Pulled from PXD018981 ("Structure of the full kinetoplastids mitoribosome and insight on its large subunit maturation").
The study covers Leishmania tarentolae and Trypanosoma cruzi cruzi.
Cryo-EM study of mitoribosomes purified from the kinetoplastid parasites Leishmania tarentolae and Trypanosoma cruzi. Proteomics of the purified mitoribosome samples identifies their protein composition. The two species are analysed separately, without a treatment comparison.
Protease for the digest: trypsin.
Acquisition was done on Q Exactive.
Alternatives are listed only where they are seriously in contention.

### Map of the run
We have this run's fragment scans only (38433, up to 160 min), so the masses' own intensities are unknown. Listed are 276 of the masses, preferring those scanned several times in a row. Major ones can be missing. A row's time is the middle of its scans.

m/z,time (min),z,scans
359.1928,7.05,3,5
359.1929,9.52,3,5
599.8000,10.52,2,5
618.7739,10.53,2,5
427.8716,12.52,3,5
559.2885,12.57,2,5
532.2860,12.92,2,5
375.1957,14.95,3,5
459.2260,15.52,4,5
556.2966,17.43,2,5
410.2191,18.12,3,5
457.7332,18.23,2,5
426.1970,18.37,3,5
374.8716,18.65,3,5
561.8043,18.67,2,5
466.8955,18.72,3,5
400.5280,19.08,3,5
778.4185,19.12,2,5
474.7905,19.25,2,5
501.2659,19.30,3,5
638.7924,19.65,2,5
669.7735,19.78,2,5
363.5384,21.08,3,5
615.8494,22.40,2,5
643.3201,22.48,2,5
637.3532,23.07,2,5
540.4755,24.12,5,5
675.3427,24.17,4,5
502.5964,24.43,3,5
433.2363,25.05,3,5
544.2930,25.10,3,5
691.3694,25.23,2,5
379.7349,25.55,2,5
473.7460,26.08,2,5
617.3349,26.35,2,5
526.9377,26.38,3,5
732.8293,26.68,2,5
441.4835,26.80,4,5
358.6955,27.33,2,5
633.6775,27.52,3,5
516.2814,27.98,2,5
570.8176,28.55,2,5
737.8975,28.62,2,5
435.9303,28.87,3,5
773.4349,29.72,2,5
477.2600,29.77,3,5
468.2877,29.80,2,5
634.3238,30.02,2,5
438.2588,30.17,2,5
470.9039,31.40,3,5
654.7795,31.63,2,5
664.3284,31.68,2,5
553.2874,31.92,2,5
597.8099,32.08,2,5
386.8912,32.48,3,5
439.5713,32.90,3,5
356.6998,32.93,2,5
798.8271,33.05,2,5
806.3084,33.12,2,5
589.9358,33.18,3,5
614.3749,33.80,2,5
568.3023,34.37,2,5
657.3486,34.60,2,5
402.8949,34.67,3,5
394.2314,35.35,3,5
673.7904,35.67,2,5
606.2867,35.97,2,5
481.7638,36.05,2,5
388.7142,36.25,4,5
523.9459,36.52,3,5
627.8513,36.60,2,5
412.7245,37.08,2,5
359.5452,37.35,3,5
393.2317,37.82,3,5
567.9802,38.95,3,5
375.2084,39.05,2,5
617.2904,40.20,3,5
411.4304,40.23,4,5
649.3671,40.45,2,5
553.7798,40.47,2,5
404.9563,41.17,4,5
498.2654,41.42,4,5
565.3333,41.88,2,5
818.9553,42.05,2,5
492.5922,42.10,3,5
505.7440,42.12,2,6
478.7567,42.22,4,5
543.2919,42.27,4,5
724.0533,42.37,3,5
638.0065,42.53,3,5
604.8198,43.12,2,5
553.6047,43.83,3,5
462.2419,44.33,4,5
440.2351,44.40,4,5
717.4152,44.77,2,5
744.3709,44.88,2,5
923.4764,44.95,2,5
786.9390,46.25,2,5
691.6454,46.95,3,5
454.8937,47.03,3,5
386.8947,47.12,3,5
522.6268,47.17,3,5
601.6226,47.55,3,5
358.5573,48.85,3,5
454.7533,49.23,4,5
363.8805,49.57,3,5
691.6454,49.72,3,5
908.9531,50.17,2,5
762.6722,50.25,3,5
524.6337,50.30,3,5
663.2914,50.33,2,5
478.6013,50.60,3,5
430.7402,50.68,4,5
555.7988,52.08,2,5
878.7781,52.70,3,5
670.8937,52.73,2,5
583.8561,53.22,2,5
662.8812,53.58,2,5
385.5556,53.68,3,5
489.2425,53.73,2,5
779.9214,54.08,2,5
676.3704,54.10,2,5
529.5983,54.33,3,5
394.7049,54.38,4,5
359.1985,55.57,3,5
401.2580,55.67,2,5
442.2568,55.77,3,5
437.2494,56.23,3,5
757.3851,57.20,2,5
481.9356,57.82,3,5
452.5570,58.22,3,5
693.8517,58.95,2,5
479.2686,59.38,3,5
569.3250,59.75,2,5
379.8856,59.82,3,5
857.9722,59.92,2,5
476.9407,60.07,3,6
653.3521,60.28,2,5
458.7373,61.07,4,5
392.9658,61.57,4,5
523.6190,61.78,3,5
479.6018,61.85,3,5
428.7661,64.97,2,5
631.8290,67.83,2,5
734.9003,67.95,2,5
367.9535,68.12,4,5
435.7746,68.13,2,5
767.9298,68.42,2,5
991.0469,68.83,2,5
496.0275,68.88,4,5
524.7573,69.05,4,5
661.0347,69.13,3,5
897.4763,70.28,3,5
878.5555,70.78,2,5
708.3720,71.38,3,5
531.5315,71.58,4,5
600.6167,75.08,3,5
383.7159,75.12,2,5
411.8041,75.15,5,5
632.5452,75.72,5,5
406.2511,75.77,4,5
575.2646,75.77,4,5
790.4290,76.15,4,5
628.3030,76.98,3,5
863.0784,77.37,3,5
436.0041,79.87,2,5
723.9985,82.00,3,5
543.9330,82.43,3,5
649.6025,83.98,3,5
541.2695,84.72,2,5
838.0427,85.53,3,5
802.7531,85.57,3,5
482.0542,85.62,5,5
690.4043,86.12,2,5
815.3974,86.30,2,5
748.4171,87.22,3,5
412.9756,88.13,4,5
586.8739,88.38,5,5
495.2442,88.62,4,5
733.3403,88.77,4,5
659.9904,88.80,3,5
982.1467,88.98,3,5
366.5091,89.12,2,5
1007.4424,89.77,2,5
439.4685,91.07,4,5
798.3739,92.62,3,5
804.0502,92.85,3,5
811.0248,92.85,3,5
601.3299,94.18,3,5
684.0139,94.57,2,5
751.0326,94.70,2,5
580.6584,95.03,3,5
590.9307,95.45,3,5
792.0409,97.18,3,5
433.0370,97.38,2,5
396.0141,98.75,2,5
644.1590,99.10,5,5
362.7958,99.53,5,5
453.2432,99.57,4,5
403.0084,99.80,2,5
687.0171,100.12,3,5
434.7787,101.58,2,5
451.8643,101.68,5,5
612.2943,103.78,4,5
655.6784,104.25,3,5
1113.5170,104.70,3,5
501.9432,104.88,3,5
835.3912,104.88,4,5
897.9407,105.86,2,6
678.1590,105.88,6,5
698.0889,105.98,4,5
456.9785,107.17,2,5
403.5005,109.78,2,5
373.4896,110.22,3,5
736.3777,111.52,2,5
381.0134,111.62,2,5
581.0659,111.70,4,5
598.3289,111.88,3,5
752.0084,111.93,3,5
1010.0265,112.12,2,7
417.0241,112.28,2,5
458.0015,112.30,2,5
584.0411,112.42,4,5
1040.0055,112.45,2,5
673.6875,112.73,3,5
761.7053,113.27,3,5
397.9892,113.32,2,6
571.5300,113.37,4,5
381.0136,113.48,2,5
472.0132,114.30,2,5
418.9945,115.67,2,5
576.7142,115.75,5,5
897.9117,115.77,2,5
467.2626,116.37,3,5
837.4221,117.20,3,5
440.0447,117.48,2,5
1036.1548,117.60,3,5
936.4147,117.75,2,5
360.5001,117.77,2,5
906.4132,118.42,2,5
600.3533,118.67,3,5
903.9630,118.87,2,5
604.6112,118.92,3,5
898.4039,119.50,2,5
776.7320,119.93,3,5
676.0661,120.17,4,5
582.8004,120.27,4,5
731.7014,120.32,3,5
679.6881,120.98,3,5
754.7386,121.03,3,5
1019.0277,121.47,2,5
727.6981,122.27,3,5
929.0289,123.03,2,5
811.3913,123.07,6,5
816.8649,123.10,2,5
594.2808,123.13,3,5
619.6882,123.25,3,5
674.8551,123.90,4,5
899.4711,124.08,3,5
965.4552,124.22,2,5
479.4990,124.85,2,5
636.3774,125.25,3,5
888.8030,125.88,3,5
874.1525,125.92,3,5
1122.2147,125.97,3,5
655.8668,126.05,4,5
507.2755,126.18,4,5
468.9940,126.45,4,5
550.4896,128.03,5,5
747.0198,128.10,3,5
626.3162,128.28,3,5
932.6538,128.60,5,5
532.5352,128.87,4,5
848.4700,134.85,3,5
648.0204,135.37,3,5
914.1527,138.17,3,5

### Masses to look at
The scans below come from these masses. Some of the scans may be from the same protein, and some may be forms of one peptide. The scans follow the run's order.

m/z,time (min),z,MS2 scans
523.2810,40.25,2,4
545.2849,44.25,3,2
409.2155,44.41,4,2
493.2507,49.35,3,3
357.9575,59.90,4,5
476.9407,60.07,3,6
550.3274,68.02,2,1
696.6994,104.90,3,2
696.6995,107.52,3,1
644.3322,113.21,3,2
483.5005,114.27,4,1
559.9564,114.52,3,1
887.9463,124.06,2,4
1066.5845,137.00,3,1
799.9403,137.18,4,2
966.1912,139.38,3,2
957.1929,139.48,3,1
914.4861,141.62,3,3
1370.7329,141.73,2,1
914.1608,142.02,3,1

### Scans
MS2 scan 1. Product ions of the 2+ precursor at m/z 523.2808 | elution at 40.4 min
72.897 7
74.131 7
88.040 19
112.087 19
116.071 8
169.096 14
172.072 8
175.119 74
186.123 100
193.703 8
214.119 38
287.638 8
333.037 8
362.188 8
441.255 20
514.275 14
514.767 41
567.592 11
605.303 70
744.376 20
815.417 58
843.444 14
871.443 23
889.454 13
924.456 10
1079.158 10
ID: NVARPFGER (60%) / something else (40%)
From: Uncharacterized protein (C3747_22g74, A0A2V2XCZ8, Trypanosoma cruzi), if the peptide is right
Assignments: 186.123 (a2+), 175.119 (y1+), 605.303 (y5+), 815.417 (y7-NH3+), 514.767 (prec-NH3++), 214.119 (b2+), 871.443 (b8+), 441.255 (b4+), 744.376 (y6-NH3+), 112.087 (imm(R-NH3)), 843.444 (a8+), 514.275 (prec-H2O++)

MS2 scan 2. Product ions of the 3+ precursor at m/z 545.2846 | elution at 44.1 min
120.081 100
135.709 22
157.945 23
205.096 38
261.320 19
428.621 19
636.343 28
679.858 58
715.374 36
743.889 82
ID: FGASTVTQHTTTARR (90%)
From: Uncharacterized protein (C3747_22g74, A0A2V2XCZ8, Trypanosoma cruzi)
Assignments: 120.081 (imm(F)), 743.889 (y14++), 679.858 (y12++), 205.096 (b2+), 715.374 (y13++), 636.343 (y11++)

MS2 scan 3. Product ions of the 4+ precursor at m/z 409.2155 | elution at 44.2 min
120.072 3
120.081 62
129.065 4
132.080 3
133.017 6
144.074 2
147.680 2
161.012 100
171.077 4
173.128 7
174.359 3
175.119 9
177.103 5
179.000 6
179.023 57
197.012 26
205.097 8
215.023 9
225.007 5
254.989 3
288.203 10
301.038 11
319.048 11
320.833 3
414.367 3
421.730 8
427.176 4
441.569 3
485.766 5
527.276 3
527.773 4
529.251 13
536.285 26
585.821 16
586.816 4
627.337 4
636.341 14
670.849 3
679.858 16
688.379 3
Same neutral mass as scan 2, at another charge and at about the same time. Shared peaks include scan 2's b2+, y11++ and y12++.
ID: FGASTVTQHTTTARR (99%)
From: Uncharacterized protein (C3747_22g74, A0A2V2XCZ8, Trypanosoma cruzi)
Assignments: 120.081 (imm(F)), 536.285 (y9++), 585.821 (y10++), 679.858 (y12++), 636.341 (y11++), 175.119 (y1+), 205.097 (b2+), 421.730 (y7++), 485.766 (y8++), 177.103 (a2+), 527.773 (y9-NH3++), 627.337 (y11-H2O++), 688.379 (y6-NH3+), 670.849 (y12-H2O++), 527.276 (y9-H2O++)

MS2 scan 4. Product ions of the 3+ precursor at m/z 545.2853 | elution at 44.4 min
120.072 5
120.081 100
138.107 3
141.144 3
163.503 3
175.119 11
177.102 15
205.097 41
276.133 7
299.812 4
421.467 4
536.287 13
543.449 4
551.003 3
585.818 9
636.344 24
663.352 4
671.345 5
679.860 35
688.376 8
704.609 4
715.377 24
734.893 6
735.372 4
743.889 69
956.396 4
Same neutral mass as scan 3, in a different charge state and at about the same time. The peaks in common include scan 3's b2+, y1+, y9++, y10++, y11++ and y12++.
ID: FGASTVTQHTTTARR (99%)
From: Uncharacterized protein (C3747_22g74, A0A2V2XCZ8, Trypanosoma cruzi)
Assignments: 120.081 (imm(F)), 743.889 (y14++), 205.097 (b2+), 679.860 (y12++), 636.344 (y11++), 715.377 (y13++), 177.102 (a2+), 536.287 (y9++), 175.119 (y1+), 585.818 (y10++), 688.376 (y6-NH3+), 276.133 (b3+), 671.345 (y12-NH3++), 735.372 (y14-NH3++)

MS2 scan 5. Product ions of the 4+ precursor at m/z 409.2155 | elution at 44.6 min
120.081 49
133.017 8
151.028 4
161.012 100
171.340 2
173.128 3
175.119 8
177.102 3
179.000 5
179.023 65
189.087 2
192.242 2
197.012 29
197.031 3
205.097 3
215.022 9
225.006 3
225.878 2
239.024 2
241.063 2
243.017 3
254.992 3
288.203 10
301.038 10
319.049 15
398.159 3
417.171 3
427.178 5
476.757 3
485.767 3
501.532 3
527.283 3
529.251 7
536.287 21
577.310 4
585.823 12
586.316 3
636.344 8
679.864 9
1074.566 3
The same precursor as scan 3 and at about the same time. Recurring here: that scan's b2+, y1+, y8++, y9++, y10++, y11++ and y12++.
ID: FGASTVTQHTTTARR (99%)
From: Uncharacterized protein (C3747_22g74, A0A2V2XCZ8, Trypanosoma cruzi)
Assignments: 120.081 (imm(F)), 536.287 (y9++), 585.823 (y10++), 679.864 (y12++), 636.344 (y11++), 175.119 (y1+), 577.310 (y10-NH3++), 205.097 (b2+), 476.757 (y8-H2O++), 177.102 (a2+), 527.283 (y9-H2O++), 485.767 (y8++)

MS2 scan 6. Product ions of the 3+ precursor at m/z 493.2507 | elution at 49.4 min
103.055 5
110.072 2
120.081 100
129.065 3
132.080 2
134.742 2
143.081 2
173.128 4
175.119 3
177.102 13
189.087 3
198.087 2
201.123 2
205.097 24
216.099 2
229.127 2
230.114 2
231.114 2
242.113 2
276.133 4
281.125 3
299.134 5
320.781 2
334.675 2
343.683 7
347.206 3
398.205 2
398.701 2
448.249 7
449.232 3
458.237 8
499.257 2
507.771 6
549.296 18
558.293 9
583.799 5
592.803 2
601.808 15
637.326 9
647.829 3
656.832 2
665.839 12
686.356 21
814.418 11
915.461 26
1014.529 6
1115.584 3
Relative to scan 2, this peptide measures about 156.10 Da lighter. Recurring here: that scan's b2+. Shifted by that mass, divided by the ion's charge: that scan's y11++ to 558.293 (y10++ here), y12++ to 601.808 (y11++ here), y13++ to 637.326 (y12++ here), y14++ to 665.839 (y13++ here).
ID: FGASTVTQHTTTAR (99%)
From: Uncharacterized protein (C3747_22g74, A0A2V2XCZ8, Trypanosoma cruzi)
Assignments: 120.081 (imm(F)), 915.461 (y8+), 205.097 (b2+), 686.356 (y6+), 549.296 (y5+), 601.808 (y11++), 177.102 (a2+), 665.839 (y13++), 814.418 (y7+), 558.293 (y10++), 637.326 (y12++), 458.237 (y8++), 343.683 (y6++), 448.249 (y4+), 1014.529 (y9+), 507.771 (y9++), 276.133 (b3+), 173.128 (internal TV-CO), 449.232 (y8-H2O++), 347.206 (y3+), 189.087 (internal ST), 1115.584 (y10+), 129.065 (internal GA), 175.119 (y1+), 656.832 (y13-H2O++), 201.123 (internal TV), 499.257 (y9-NH3++), 110.072 (imm(H)), 230.114 (internal TQ), 334.675 (y6-H2O++), 198.087 (internal GAS-H2O), 216.099 (internal GAS), 592.803 (y11-H2O++), 398.701 (y7-H2O++), 229.127 (y2-NH3+)

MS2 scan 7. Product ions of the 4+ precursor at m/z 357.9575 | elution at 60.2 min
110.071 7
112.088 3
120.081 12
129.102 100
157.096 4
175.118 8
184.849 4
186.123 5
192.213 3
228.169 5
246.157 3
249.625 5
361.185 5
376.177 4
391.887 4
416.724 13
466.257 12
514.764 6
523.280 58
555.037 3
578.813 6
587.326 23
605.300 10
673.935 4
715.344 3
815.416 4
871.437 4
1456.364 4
ID: GVVKNVARPFGER (99%)
From: Uncharacterized protein (C3747_22g74, A0A2V2XCZ8, Trypanosoma cruzi)
Assignments: 129.102 (a2+), 523.280 (y9++), 587.326 (y10++), 416.724 (y7++), 466.257 (y8++), 120.081 (imm(F)), 605.300 (y5+), 175.118 (y1+), 514.764 (y9-NH3++), 578.813 (y10-NH3++), 361.185 (y3+), 228.169 (a3+), 815.416 (y7-NH3+), 157.096 (b2+), 391.887 (y10+++), 112.088 (imm(R-NH3))

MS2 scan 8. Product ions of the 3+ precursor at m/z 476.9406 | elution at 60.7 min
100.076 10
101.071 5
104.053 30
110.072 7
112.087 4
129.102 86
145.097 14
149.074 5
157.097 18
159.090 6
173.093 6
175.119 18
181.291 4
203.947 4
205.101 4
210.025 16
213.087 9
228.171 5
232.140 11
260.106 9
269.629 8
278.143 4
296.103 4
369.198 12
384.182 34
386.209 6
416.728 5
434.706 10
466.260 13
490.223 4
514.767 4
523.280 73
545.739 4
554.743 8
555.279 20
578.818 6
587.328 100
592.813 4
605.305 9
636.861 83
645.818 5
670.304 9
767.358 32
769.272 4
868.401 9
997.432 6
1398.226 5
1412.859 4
The same neutral mass as scan 7, in a different charge state and at about the same time. Recurring here: scan 7's b2+, y1+, y5+, y7++, y8++, y9++ and y10++.
ID: GVVKNVARPFGER (99%)
From: Uncharacterized protein (C3747_22g74, A0A2V2XCZ8, Trypanosoma cruzi)
Assignments: 587.328 (y10++), 129.102 (a2+), 636.861 (y11++), 523.280 (y9++), 175.119 (y1+), 157.097 (b2+), 466.260 (y8++), 605.305 (y5+), 578.818 (y10-NH3++), 416.728 (y7++), 228.171 (a3+), 112.087 (imm(R-NH3)), 514.767 (y9-NH3++)
Likely also present: ATMQETPDWHGR (3+, m/z 476.88): 173.093 (b2+), 232.140 (y2+), 369.198 (y3+), 555.279 (y4+), 670.304 (y5+), 767.358 (y6+), 868.401 (y7+)

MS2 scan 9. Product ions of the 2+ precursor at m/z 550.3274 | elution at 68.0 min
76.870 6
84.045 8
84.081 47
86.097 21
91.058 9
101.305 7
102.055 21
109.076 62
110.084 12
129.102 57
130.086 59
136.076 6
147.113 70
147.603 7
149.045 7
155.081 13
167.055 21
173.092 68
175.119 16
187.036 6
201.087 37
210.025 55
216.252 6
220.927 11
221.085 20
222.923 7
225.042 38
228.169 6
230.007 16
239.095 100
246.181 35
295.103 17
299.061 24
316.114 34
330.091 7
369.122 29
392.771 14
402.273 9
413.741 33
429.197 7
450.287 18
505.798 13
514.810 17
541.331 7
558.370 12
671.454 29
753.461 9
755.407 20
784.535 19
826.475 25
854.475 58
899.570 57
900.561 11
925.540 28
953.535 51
ID: AEDLIRGVVK (99%)
From: Uncharacterized protein (C3747_22g74, A0A2V2XCZ8, Trypanosoma cruzi)
Assignments: 147.113 (y1+), 173.092 (a2+), 130.086 (y1-NH3+), 854.475 (b8+), 129.102 (y1-H2O+), 899.570 (y8+), 953.535 (b9+), 84.081 (imm(K-NH3)), 201.087 (b2+), 246.181 (y2+), 316.114 (b3+), 671.454 (y6+), 925.540 (a9+), 826.475 (a8+), 86.097 (imm(L/I)), 102.055 (imm(E)), 755.407 (b7+), 784.535 (y7+), 450.287 (y8++), 514.810 (y9++), 392.771 (y7++), 505.798 (y9-H2O++), 558.370 (y5+), 402.273 (y4+), 84.045 (imm(E-H2O)), 429.197 (b4+), 541.331 (prec-H2O++), 228.169 (y2-H2O+)

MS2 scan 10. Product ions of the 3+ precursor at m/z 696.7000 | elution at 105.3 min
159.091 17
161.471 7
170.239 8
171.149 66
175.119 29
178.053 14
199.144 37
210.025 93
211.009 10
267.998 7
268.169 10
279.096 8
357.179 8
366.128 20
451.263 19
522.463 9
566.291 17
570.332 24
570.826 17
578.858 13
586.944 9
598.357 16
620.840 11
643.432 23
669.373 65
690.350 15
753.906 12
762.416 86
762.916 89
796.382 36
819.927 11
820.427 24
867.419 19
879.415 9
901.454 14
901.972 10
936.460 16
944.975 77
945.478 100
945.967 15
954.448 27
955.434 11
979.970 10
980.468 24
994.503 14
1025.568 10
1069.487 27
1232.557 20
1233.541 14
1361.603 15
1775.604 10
ID: VVSYDWPTPHFDALKRR via the M+1 peak (99%)
From: Uncharacterized protein (C3747_22g74, A0A2V2XCZ8, Trypanosoma cruzi)
Assignments: 945.478 (y15++ iso1), 762.916 (y12++ iso1), 762.416 (y12++), 944.975 (y15++), 171.149 (a2+), 669.373 (y11++), 199.144 (b2+), 175.119 (y1+), 570.332 (y9++), 820.427 (y13++ iso1), 643.432 (y5+), 366.128 (internal SYD), 159.091 (imm(W)), 936.460 (y15-NH3++), 690.350 (prec-H2O+++), 994.503 (y16++), 901.454 (y14++), 753.906 (y12-NH3++), 819.927 (y13++), 620.840 (y10++), 1025.568 (y8-NH3+), 268.169 (b3-H2O+), 279.096 (internal YD)

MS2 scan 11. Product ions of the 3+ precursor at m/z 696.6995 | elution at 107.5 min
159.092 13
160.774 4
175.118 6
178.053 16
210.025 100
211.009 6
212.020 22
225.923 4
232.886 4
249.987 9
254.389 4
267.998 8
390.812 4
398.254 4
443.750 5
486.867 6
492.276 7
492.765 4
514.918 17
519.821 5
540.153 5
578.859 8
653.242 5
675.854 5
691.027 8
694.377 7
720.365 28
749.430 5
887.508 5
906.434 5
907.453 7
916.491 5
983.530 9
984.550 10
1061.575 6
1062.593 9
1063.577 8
ID: RVVSYDWPTPHFDALKR via the M+1 peak (90%)
From: Uncharacterized protein (C3747_22g74, A0A2V2XCZ8, Trypanosoma cruzi)
Assignments: 720.365 (b6+), 159.092 (imm(W)), 983.530 (y8+), 907.453 (y15-H2O++), 492.276 (y8++), 175.118 (y1+), 749.430 (y6+), 443.750 (y7++), 906.434 (b7+), 675.854 (y11-NH3++)

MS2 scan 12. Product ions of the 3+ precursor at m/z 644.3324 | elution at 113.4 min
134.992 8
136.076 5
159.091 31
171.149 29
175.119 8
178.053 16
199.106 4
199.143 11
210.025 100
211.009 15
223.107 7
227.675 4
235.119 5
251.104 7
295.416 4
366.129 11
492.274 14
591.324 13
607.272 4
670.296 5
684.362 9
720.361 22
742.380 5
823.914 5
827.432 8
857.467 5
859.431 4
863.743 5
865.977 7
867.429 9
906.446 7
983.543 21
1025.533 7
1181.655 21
ID: VVSYDWPTPHFDALKR (90%)
From: Uncharacterized protein (C3747_22g74, A0A2V2XCZ8, Trypanosoma cruzi)
Assignments: 159.091 (imm(W)), 171.149 (a2+), 1181.655 (y10+), 983.543 (y8+), 492.274 (y8++), 591.324 (y10++), 366.129 (internal SYD), 199.143 (b2+), 684.362 (y11++), 175.119 (y1+), 136.076 (imm(Y))

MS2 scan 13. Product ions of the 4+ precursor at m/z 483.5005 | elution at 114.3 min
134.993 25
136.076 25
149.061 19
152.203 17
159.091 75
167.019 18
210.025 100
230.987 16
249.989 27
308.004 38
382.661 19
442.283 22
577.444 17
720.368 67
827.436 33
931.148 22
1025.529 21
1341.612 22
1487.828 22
ID: RVVSYDWPTPHFDALK (90%)
From: Uncharacterized protein (C3747_22g74, A0A2V2XCZ8, Trypanosoma cruzi)
Assignments: 159.091 (imm(W)), 720.368 (b6+), 827.436 (y7+), 136.076 (imm(Y)), 442.283 (b4+), 1025.529 (y9+)

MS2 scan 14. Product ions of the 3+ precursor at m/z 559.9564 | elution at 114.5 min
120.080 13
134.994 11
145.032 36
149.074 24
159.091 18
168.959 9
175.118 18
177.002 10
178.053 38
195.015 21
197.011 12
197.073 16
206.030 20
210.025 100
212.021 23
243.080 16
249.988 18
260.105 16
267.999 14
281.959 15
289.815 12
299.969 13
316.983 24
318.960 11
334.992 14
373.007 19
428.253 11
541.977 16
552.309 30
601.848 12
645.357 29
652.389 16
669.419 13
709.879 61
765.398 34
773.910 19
ID: MQESVTFWPLGARR (99%)
From: Uncharacterized protein (C3747_22g74, A0A2V2XCZ8, Trypanosoma cruzi)
Assignments: 709.879 (y12++), 765.398 (y13-NH3++), 552.309 (y9++), 645.357 (y11++), 773.910 (y13++), 175.118 (y1+), 159.091 (imm(W)), 260.105 (b2+), 243.080 (b2-NH3+), 652.389 (y6-NH3+), 669.419 (y6+), 120.080 (imm(F)), 601.848 (y10++), 428.253 (y7++)

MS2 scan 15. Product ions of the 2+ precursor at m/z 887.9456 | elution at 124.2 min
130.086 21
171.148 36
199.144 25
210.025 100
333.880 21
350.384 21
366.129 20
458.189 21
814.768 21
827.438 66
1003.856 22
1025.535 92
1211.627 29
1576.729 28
Relative to scan 12, the neutral mass is about 156.10 Da lighter. The peaks in common include that scan's b2+. Moved by the same mass: that scan's y8+ to 827.438 (y7+ here), y10+ to 1025.535 (y9+ here).
ID: VVSYDWPTPHFDALK (90%)
From: Uncharacterized protein (C3747_22g74, A0A2V2XCZ8, Trypanosoma cruzi)
Assignments: 1025.535 (y9+), 827.438 (y7+), 171.148 (a2+), 1211.627 (y10+), 1576.729 (y13+), 199.144 (b2+), 130.086 (y1-NH3+), 366.129 (internal SYD)

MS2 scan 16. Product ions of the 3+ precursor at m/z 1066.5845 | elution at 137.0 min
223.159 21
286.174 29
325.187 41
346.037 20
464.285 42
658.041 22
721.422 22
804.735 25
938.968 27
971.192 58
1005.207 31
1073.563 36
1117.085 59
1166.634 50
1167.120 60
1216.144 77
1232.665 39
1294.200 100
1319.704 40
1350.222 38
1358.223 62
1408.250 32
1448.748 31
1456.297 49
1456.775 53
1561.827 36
ID: LATPVQGVVVSAVVSDLLESGADVSEAKKAEK via the M+1 peak (90%)
From: Uncharacterized protein (C3747_22g74, A0A2V2XCZ8, Trypanosoma cruzi)
Assignments: 1294.200 (y26++), 1216.144 (y24++), 1358.223 (y27++), 1117.085 (y22++), 971.192 (y29+++), 1166.634 (y23++), 1456.297 (y29++), 464.285 (b5-H2O+), 325.187 (internal PVQ), 1319.704 (y13+), 1232.665 (y12+), 1073.563 (y21++), 1561.827 (y15+), 1448.748 (y14+), 286.174 (b3+), 938.968 (y18++)

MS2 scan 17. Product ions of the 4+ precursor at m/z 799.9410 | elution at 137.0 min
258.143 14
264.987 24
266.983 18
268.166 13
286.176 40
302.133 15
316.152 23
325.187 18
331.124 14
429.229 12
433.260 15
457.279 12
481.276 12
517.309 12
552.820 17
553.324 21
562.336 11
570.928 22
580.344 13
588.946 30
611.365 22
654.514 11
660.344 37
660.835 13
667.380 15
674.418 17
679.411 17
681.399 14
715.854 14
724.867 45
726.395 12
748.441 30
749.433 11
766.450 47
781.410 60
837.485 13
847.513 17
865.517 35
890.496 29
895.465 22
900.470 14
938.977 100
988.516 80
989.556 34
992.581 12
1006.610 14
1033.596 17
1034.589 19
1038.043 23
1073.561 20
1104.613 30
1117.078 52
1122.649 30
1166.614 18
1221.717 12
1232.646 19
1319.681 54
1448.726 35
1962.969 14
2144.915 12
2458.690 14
ID: LATPVQGVVVSAVVSDLLESGADVSEAKKAEK (99%)
From: Uncharacterized protein (C3747_22g74, A0A2V2XCZ8, Trypanosoma cruzi)
Assignments: 938.977 (y18++), 988.516 (y19++), 781.410 (y15++), 1319.681 (y13+), 1117.078 (y22++), 766.450 (b8+), 724.867 (y14++), 286.176 (b3+), 660.344 (y13++), 865.517 (b9+), 1448.726 (y14+), 989.556 (y9+), 1122.649 (b12+), 748.441 (b8-H2O+), 890.496 (y8+), 316.152 (internal SDL), 1038.043 (y20++), 895.465 (y17++), 1073.561 (y21++), 1232.646 (y12+), 1034.589 (b11-NH3+), 1166.614 (y23++), 325.187 (internal PVQ), 847.513 (b9-H2O+), 1033.596 (b11-H2O+), 674.418 (y6+), 667.380 (b7+), 302.133 (internal VSD), 715.854 (y14-H2O++), 258.143 (y2-H2O+), 331.124 (internal SGAD), 580.344 (internal PVQGVV), 268.166 (b3-H2O+), 1221.717 (b13+), 481.276 (internal PVQGV), 457.279 (y4-H2O+), 749.433 (b8-NH3+)

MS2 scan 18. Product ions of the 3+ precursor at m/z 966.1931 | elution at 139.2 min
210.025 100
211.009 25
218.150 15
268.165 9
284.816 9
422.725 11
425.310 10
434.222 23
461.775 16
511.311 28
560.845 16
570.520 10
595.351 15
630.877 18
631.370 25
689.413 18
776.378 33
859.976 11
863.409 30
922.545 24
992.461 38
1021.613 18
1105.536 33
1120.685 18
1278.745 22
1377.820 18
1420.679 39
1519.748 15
ID: RLATPVQGVVVSAVVSDLLESGADVSEAK (90%)
From: Uncharacterized protein (C3747_22g74, A0A2V2XCZ8, Trypanosoma cruzi)
Assignments: 1420.679 (y14+), 992.461 (y10+), 776.378 (y8+), 1105.536 (y11+), 863.409 (y9+), 511.311 (b10++), 631.370 (b13-NH3++), 922.545 (b9+), 434.222 (y4+), 1278.745 (b13+), 1021.613 (b10+), 1120.685 (b11+), 689.413 (b14++), 630.877 (b13-H2O++), 1377.820 (b14+), 560.845 (b11++), 461.775 (b9++), 595.351 (b12-H2O++), 218.150 (y2+), 1519.748 (y15+)

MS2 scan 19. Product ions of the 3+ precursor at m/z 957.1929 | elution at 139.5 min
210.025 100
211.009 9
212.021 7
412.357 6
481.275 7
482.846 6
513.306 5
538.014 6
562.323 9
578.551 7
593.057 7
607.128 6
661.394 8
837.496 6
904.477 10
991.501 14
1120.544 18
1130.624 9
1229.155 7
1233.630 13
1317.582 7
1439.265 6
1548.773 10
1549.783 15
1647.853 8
ID: LATPVQGVVVSAVVSDLLESGADVSEAKK via the M+1 peak (90%)
From: Uncharacterized protein (C3747_22g74, A0A2V2XCZ8, Trypanosoma cruzi)
Assignments: 1120.544 (y11+), 1549.783 (y15+ iso1), 991.501 (y10+), 1233.630 (y12+), 1548.773 (y15+), 904.477 (y9+), 562.323 (y5+), 1647.853 (y16+), 661.394 (y6+), 481.275 (internal PVQGV)

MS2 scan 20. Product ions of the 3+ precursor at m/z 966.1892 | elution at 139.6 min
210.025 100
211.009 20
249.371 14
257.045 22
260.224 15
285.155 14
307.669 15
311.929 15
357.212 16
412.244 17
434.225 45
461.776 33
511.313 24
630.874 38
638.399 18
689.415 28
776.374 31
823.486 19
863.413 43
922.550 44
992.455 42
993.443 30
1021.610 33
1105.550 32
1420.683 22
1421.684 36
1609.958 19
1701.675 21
Same precursor as scan 18 and at about the same time. The peaks in common include scan 18's b10+, b10++, b14++, y4+, y8+, y9+, y10+ and y14+.
ID: RLATPVQGVVVSAVVSDLLESGADVSEAK (90%)
From: Uncharacterized protein (C3747_22g74, A0A2V2XCZ8, Trypanosoma cruzi)
Assignments: 434.225 (y4+), 922.550 (b9+), 863.413 (y9+), 992.455 (y10+), 630.874 (b13-H2O++), 1421.684 (y14+ iso1), 461.776 (b9++), 1021.610 (b10+), 776.374 (y8+), 689.415 (b14++), 511.313 (b10++), 1420.683 (y14+), 823.486 (b8+), 638.399 (b6+), 412.244 (b8++), 357.212 (internal VVSA), 285.155 (internal VQG)

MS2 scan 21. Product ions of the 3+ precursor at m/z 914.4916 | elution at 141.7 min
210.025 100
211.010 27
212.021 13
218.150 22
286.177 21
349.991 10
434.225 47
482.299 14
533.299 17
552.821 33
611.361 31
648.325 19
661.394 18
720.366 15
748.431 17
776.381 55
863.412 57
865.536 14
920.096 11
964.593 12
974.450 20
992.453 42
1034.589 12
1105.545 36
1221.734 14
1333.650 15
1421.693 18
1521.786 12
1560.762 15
ID: LATPVQGVVVSAVVSDLLESGADVSEAK via the M+1 peak (90%)
From: Uncharacterized protein (C3747_22g74, A0A2V2XCZ8, Trypanosoma cruzi)
Assignments: 863.412 (y9+), 776.381 (y8+), 434.225 (y4+), 992.453 (y10+), 1105.545 (y11+), 218.150 (y2+), 286.177 (b3+), 974.450 (y10-H2O+), 648.325 (y6+), 748.431 (b8-H2O+), 533.299 (y5+), 1333.650 (y13+), 1221.734 (b13+), 482.299 (b5+), 964.593 (b10+), 1034.589 (b11-NH3+)

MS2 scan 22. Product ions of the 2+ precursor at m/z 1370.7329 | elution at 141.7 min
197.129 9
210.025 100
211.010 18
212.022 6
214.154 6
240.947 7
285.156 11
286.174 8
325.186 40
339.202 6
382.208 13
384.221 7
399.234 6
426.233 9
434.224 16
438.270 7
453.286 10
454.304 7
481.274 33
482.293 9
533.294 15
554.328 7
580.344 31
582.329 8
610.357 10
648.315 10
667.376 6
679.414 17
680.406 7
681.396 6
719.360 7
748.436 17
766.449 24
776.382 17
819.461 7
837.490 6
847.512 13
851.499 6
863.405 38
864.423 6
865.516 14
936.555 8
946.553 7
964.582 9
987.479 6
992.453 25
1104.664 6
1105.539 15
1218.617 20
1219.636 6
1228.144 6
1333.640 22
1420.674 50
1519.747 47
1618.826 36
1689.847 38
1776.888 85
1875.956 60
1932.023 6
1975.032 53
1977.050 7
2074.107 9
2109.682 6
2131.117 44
Relative to scan 20, this peptide measures about 156.09 Da lighter. Shared peaks include that scan's y4+, y8+, y9+, y10+ and y14+. Moved by the same mass: scan 20's b6+ to 482.293 (b5+ here), b8+ to 667.376 (b7+ here), b9+ to 766.449 (b8+ here), b10+ to 865.516 (b9+ here).
ID: LATPVQGVVVSAVVSDLLESGADVSEAK (99%)
From: Uncharacterized protein (C3747_22g74, A0A2V2XCZ8, Trypanosoma cruzi)
Assignments: 1776.888 (y18+), 1875.956 (y19+), 1975.032 (y20+), 1420.674 (y14+), 1519.747 (y15+), 2131.117 (y22+), 325.186 (internal PVQ), 863.405 (y9+), 1689.847 (y17+), 1618.826 (y16+), 481.274 (internal PVQGV), 580.344 (internal PVQGVV), 992.453 (y10+), 766.449 (b8+), 1333.640 (y13+), 1218.617 (y12+), 776.382 (y8+), 748.436 (b8-H2O+), 434.224 (y4+), 533.294 (y5+), 1105.539 (y11+), 865.516 (b9+), 382.208 (internal PVQG), 847.512 (b9-H2O+), 285.156 (internal VQG), 648.315 (y6+), 610.357 (b6+), 482.293 (b5+), 197.129 (internal PV), 426.233 (internal TPVQ), 2074.107 (y21+), 964.582 (b10+), 286.174 (b3+), 719.360 (y7+), 454.304 (a5+), 1219.636 (y25-NH3++), 1228.144 (y25++), 667.376 (b7+)

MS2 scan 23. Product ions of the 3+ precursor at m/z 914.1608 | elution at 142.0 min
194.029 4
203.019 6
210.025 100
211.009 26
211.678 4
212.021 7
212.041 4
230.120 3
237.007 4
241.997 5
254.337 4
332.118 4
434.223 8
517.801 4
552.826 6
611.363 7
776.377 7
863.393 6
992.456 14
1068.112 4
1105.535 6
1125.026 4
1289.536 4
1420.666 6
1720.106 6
The same neutral mass as scan 22, in a different charge state and at about the same time. Shared peaks include that scan's y4+, y8+, y10+, y11+ and y14+.
ID: LATPVQGVVVSAVVSDLLESGADVSEAK (60%) / something else (40%)
From: Uncharacterized protein (C3747_22g74, A0A2V2XCZ8, Trypanosoma cruzi), if the peptide is right
Assignments: 992.456 (y10+), 434.223 (y4+), 776.377 (y8+), 1105.535 (y11+), 1420.666 (y14+)

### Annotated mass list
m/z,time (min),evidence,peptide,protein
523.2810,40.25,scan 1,NVARPFGER (uncertain),"Uncharacterized protein (A0A2V2XCZ8), if the peptide is right"
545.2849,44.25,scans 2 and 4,FGASTVTQHTTTARR,Uncharacterized protein (A0A2V2XCZ8)
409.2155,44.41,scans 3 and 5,FGASTVTQHTTTARR,Uncharacterized protein (A0A2V2XCZ8)
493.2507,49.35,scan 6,FGASTVTQHTTTAR,Uncharacterized protein (A0A2V2XCZ8)
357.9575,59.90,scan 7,GVVKNVARPFGER,Uncharacterized protein (A0A2V2XCZ8)
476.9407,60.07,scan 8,GVVKNVARPFGER,Uncharacterized protein (A0A2V2XCZ8)
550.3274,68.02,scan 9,AEDLIRGVVK,Uncharacterized protein (A0A2V2XCZ8)
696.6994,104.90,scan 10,VVSYDWPTPHFDALKRR via the M+1 peak,Uncharacterized protein (A0A2V2XCZ8)
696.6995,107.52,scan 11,RVVSYDWPTPHFDALKR via the M+1 peak,Uncharacterized protein (A0A2V2XCZ8)
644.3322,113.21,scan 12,VVSYDWPTPHFDALKR,Uncharacterized protein (A0A2V2XCZ8)
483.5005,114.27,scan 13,RVVSYDWPTPHFDALK,Uncharacterized protein (A0A2V2XCZ8)
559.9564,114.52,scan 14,MQESVTFWPLGARR,Uncharacterized protein (A0A2V2XCZ8)
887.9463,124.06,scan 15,VVSYDWPTPHFDALK,Uncharacterized protein (A0A2V2XCZ8)
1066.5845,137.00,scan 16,LATPVQGVVVSAVVSDLLESGADVSEAKKAEK via the M+1 peak,Uncharacterized protein (A0A2V2XCZ8)
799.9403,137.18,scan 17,LATPVQGVVVSAVVSDLLESGADVSEAKKAEK,Uncharacterized protein (A0A2V2XCZ8)
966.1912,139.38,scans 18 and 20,RLATPVQGVVVSAVVSDLLESGADVSEAK,Uncharacterized protein (A0A2V2XCZ8)
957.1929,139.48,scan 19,LATPVQGVVVSAVVSDLLESGADVSEAKK via the M+1 peak,Uncharacterized protein (A0A2V2XCZ8)
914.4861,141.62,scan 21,LATPVQGVVVSAVVSDLLESGADVSEAK via the M+1 peak,Uncharacterized protein (A0A2V2XCZ8)
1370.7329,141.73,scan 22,LATPVQGVVVSAVVSDLLESGADVSEAK,Uncharacterized protein (A0A2V2XCZ8)
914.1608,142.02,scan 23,LATPVQGVVVSAVVSDLLESGADVSEAK (uncertain),"Uncharacterized protein (A0A2V2XCZ8), if the peptide is right"

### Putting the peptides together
- Scans 2, 3, 4, 5, 6, 7, 8, 9, 10, 11, 12, 13, 14, 15, 16, 17, 18, 19, 20, 21 and 22: 14 peptides of Uncharacterized protein (C3747_22g74, A0A2V2XCZ8, Trypanosoma cruzi). These scans cover residues 462-476, 547-565 and 579-642 of its 1152 residues. Scans 1 and 23 may belong here too.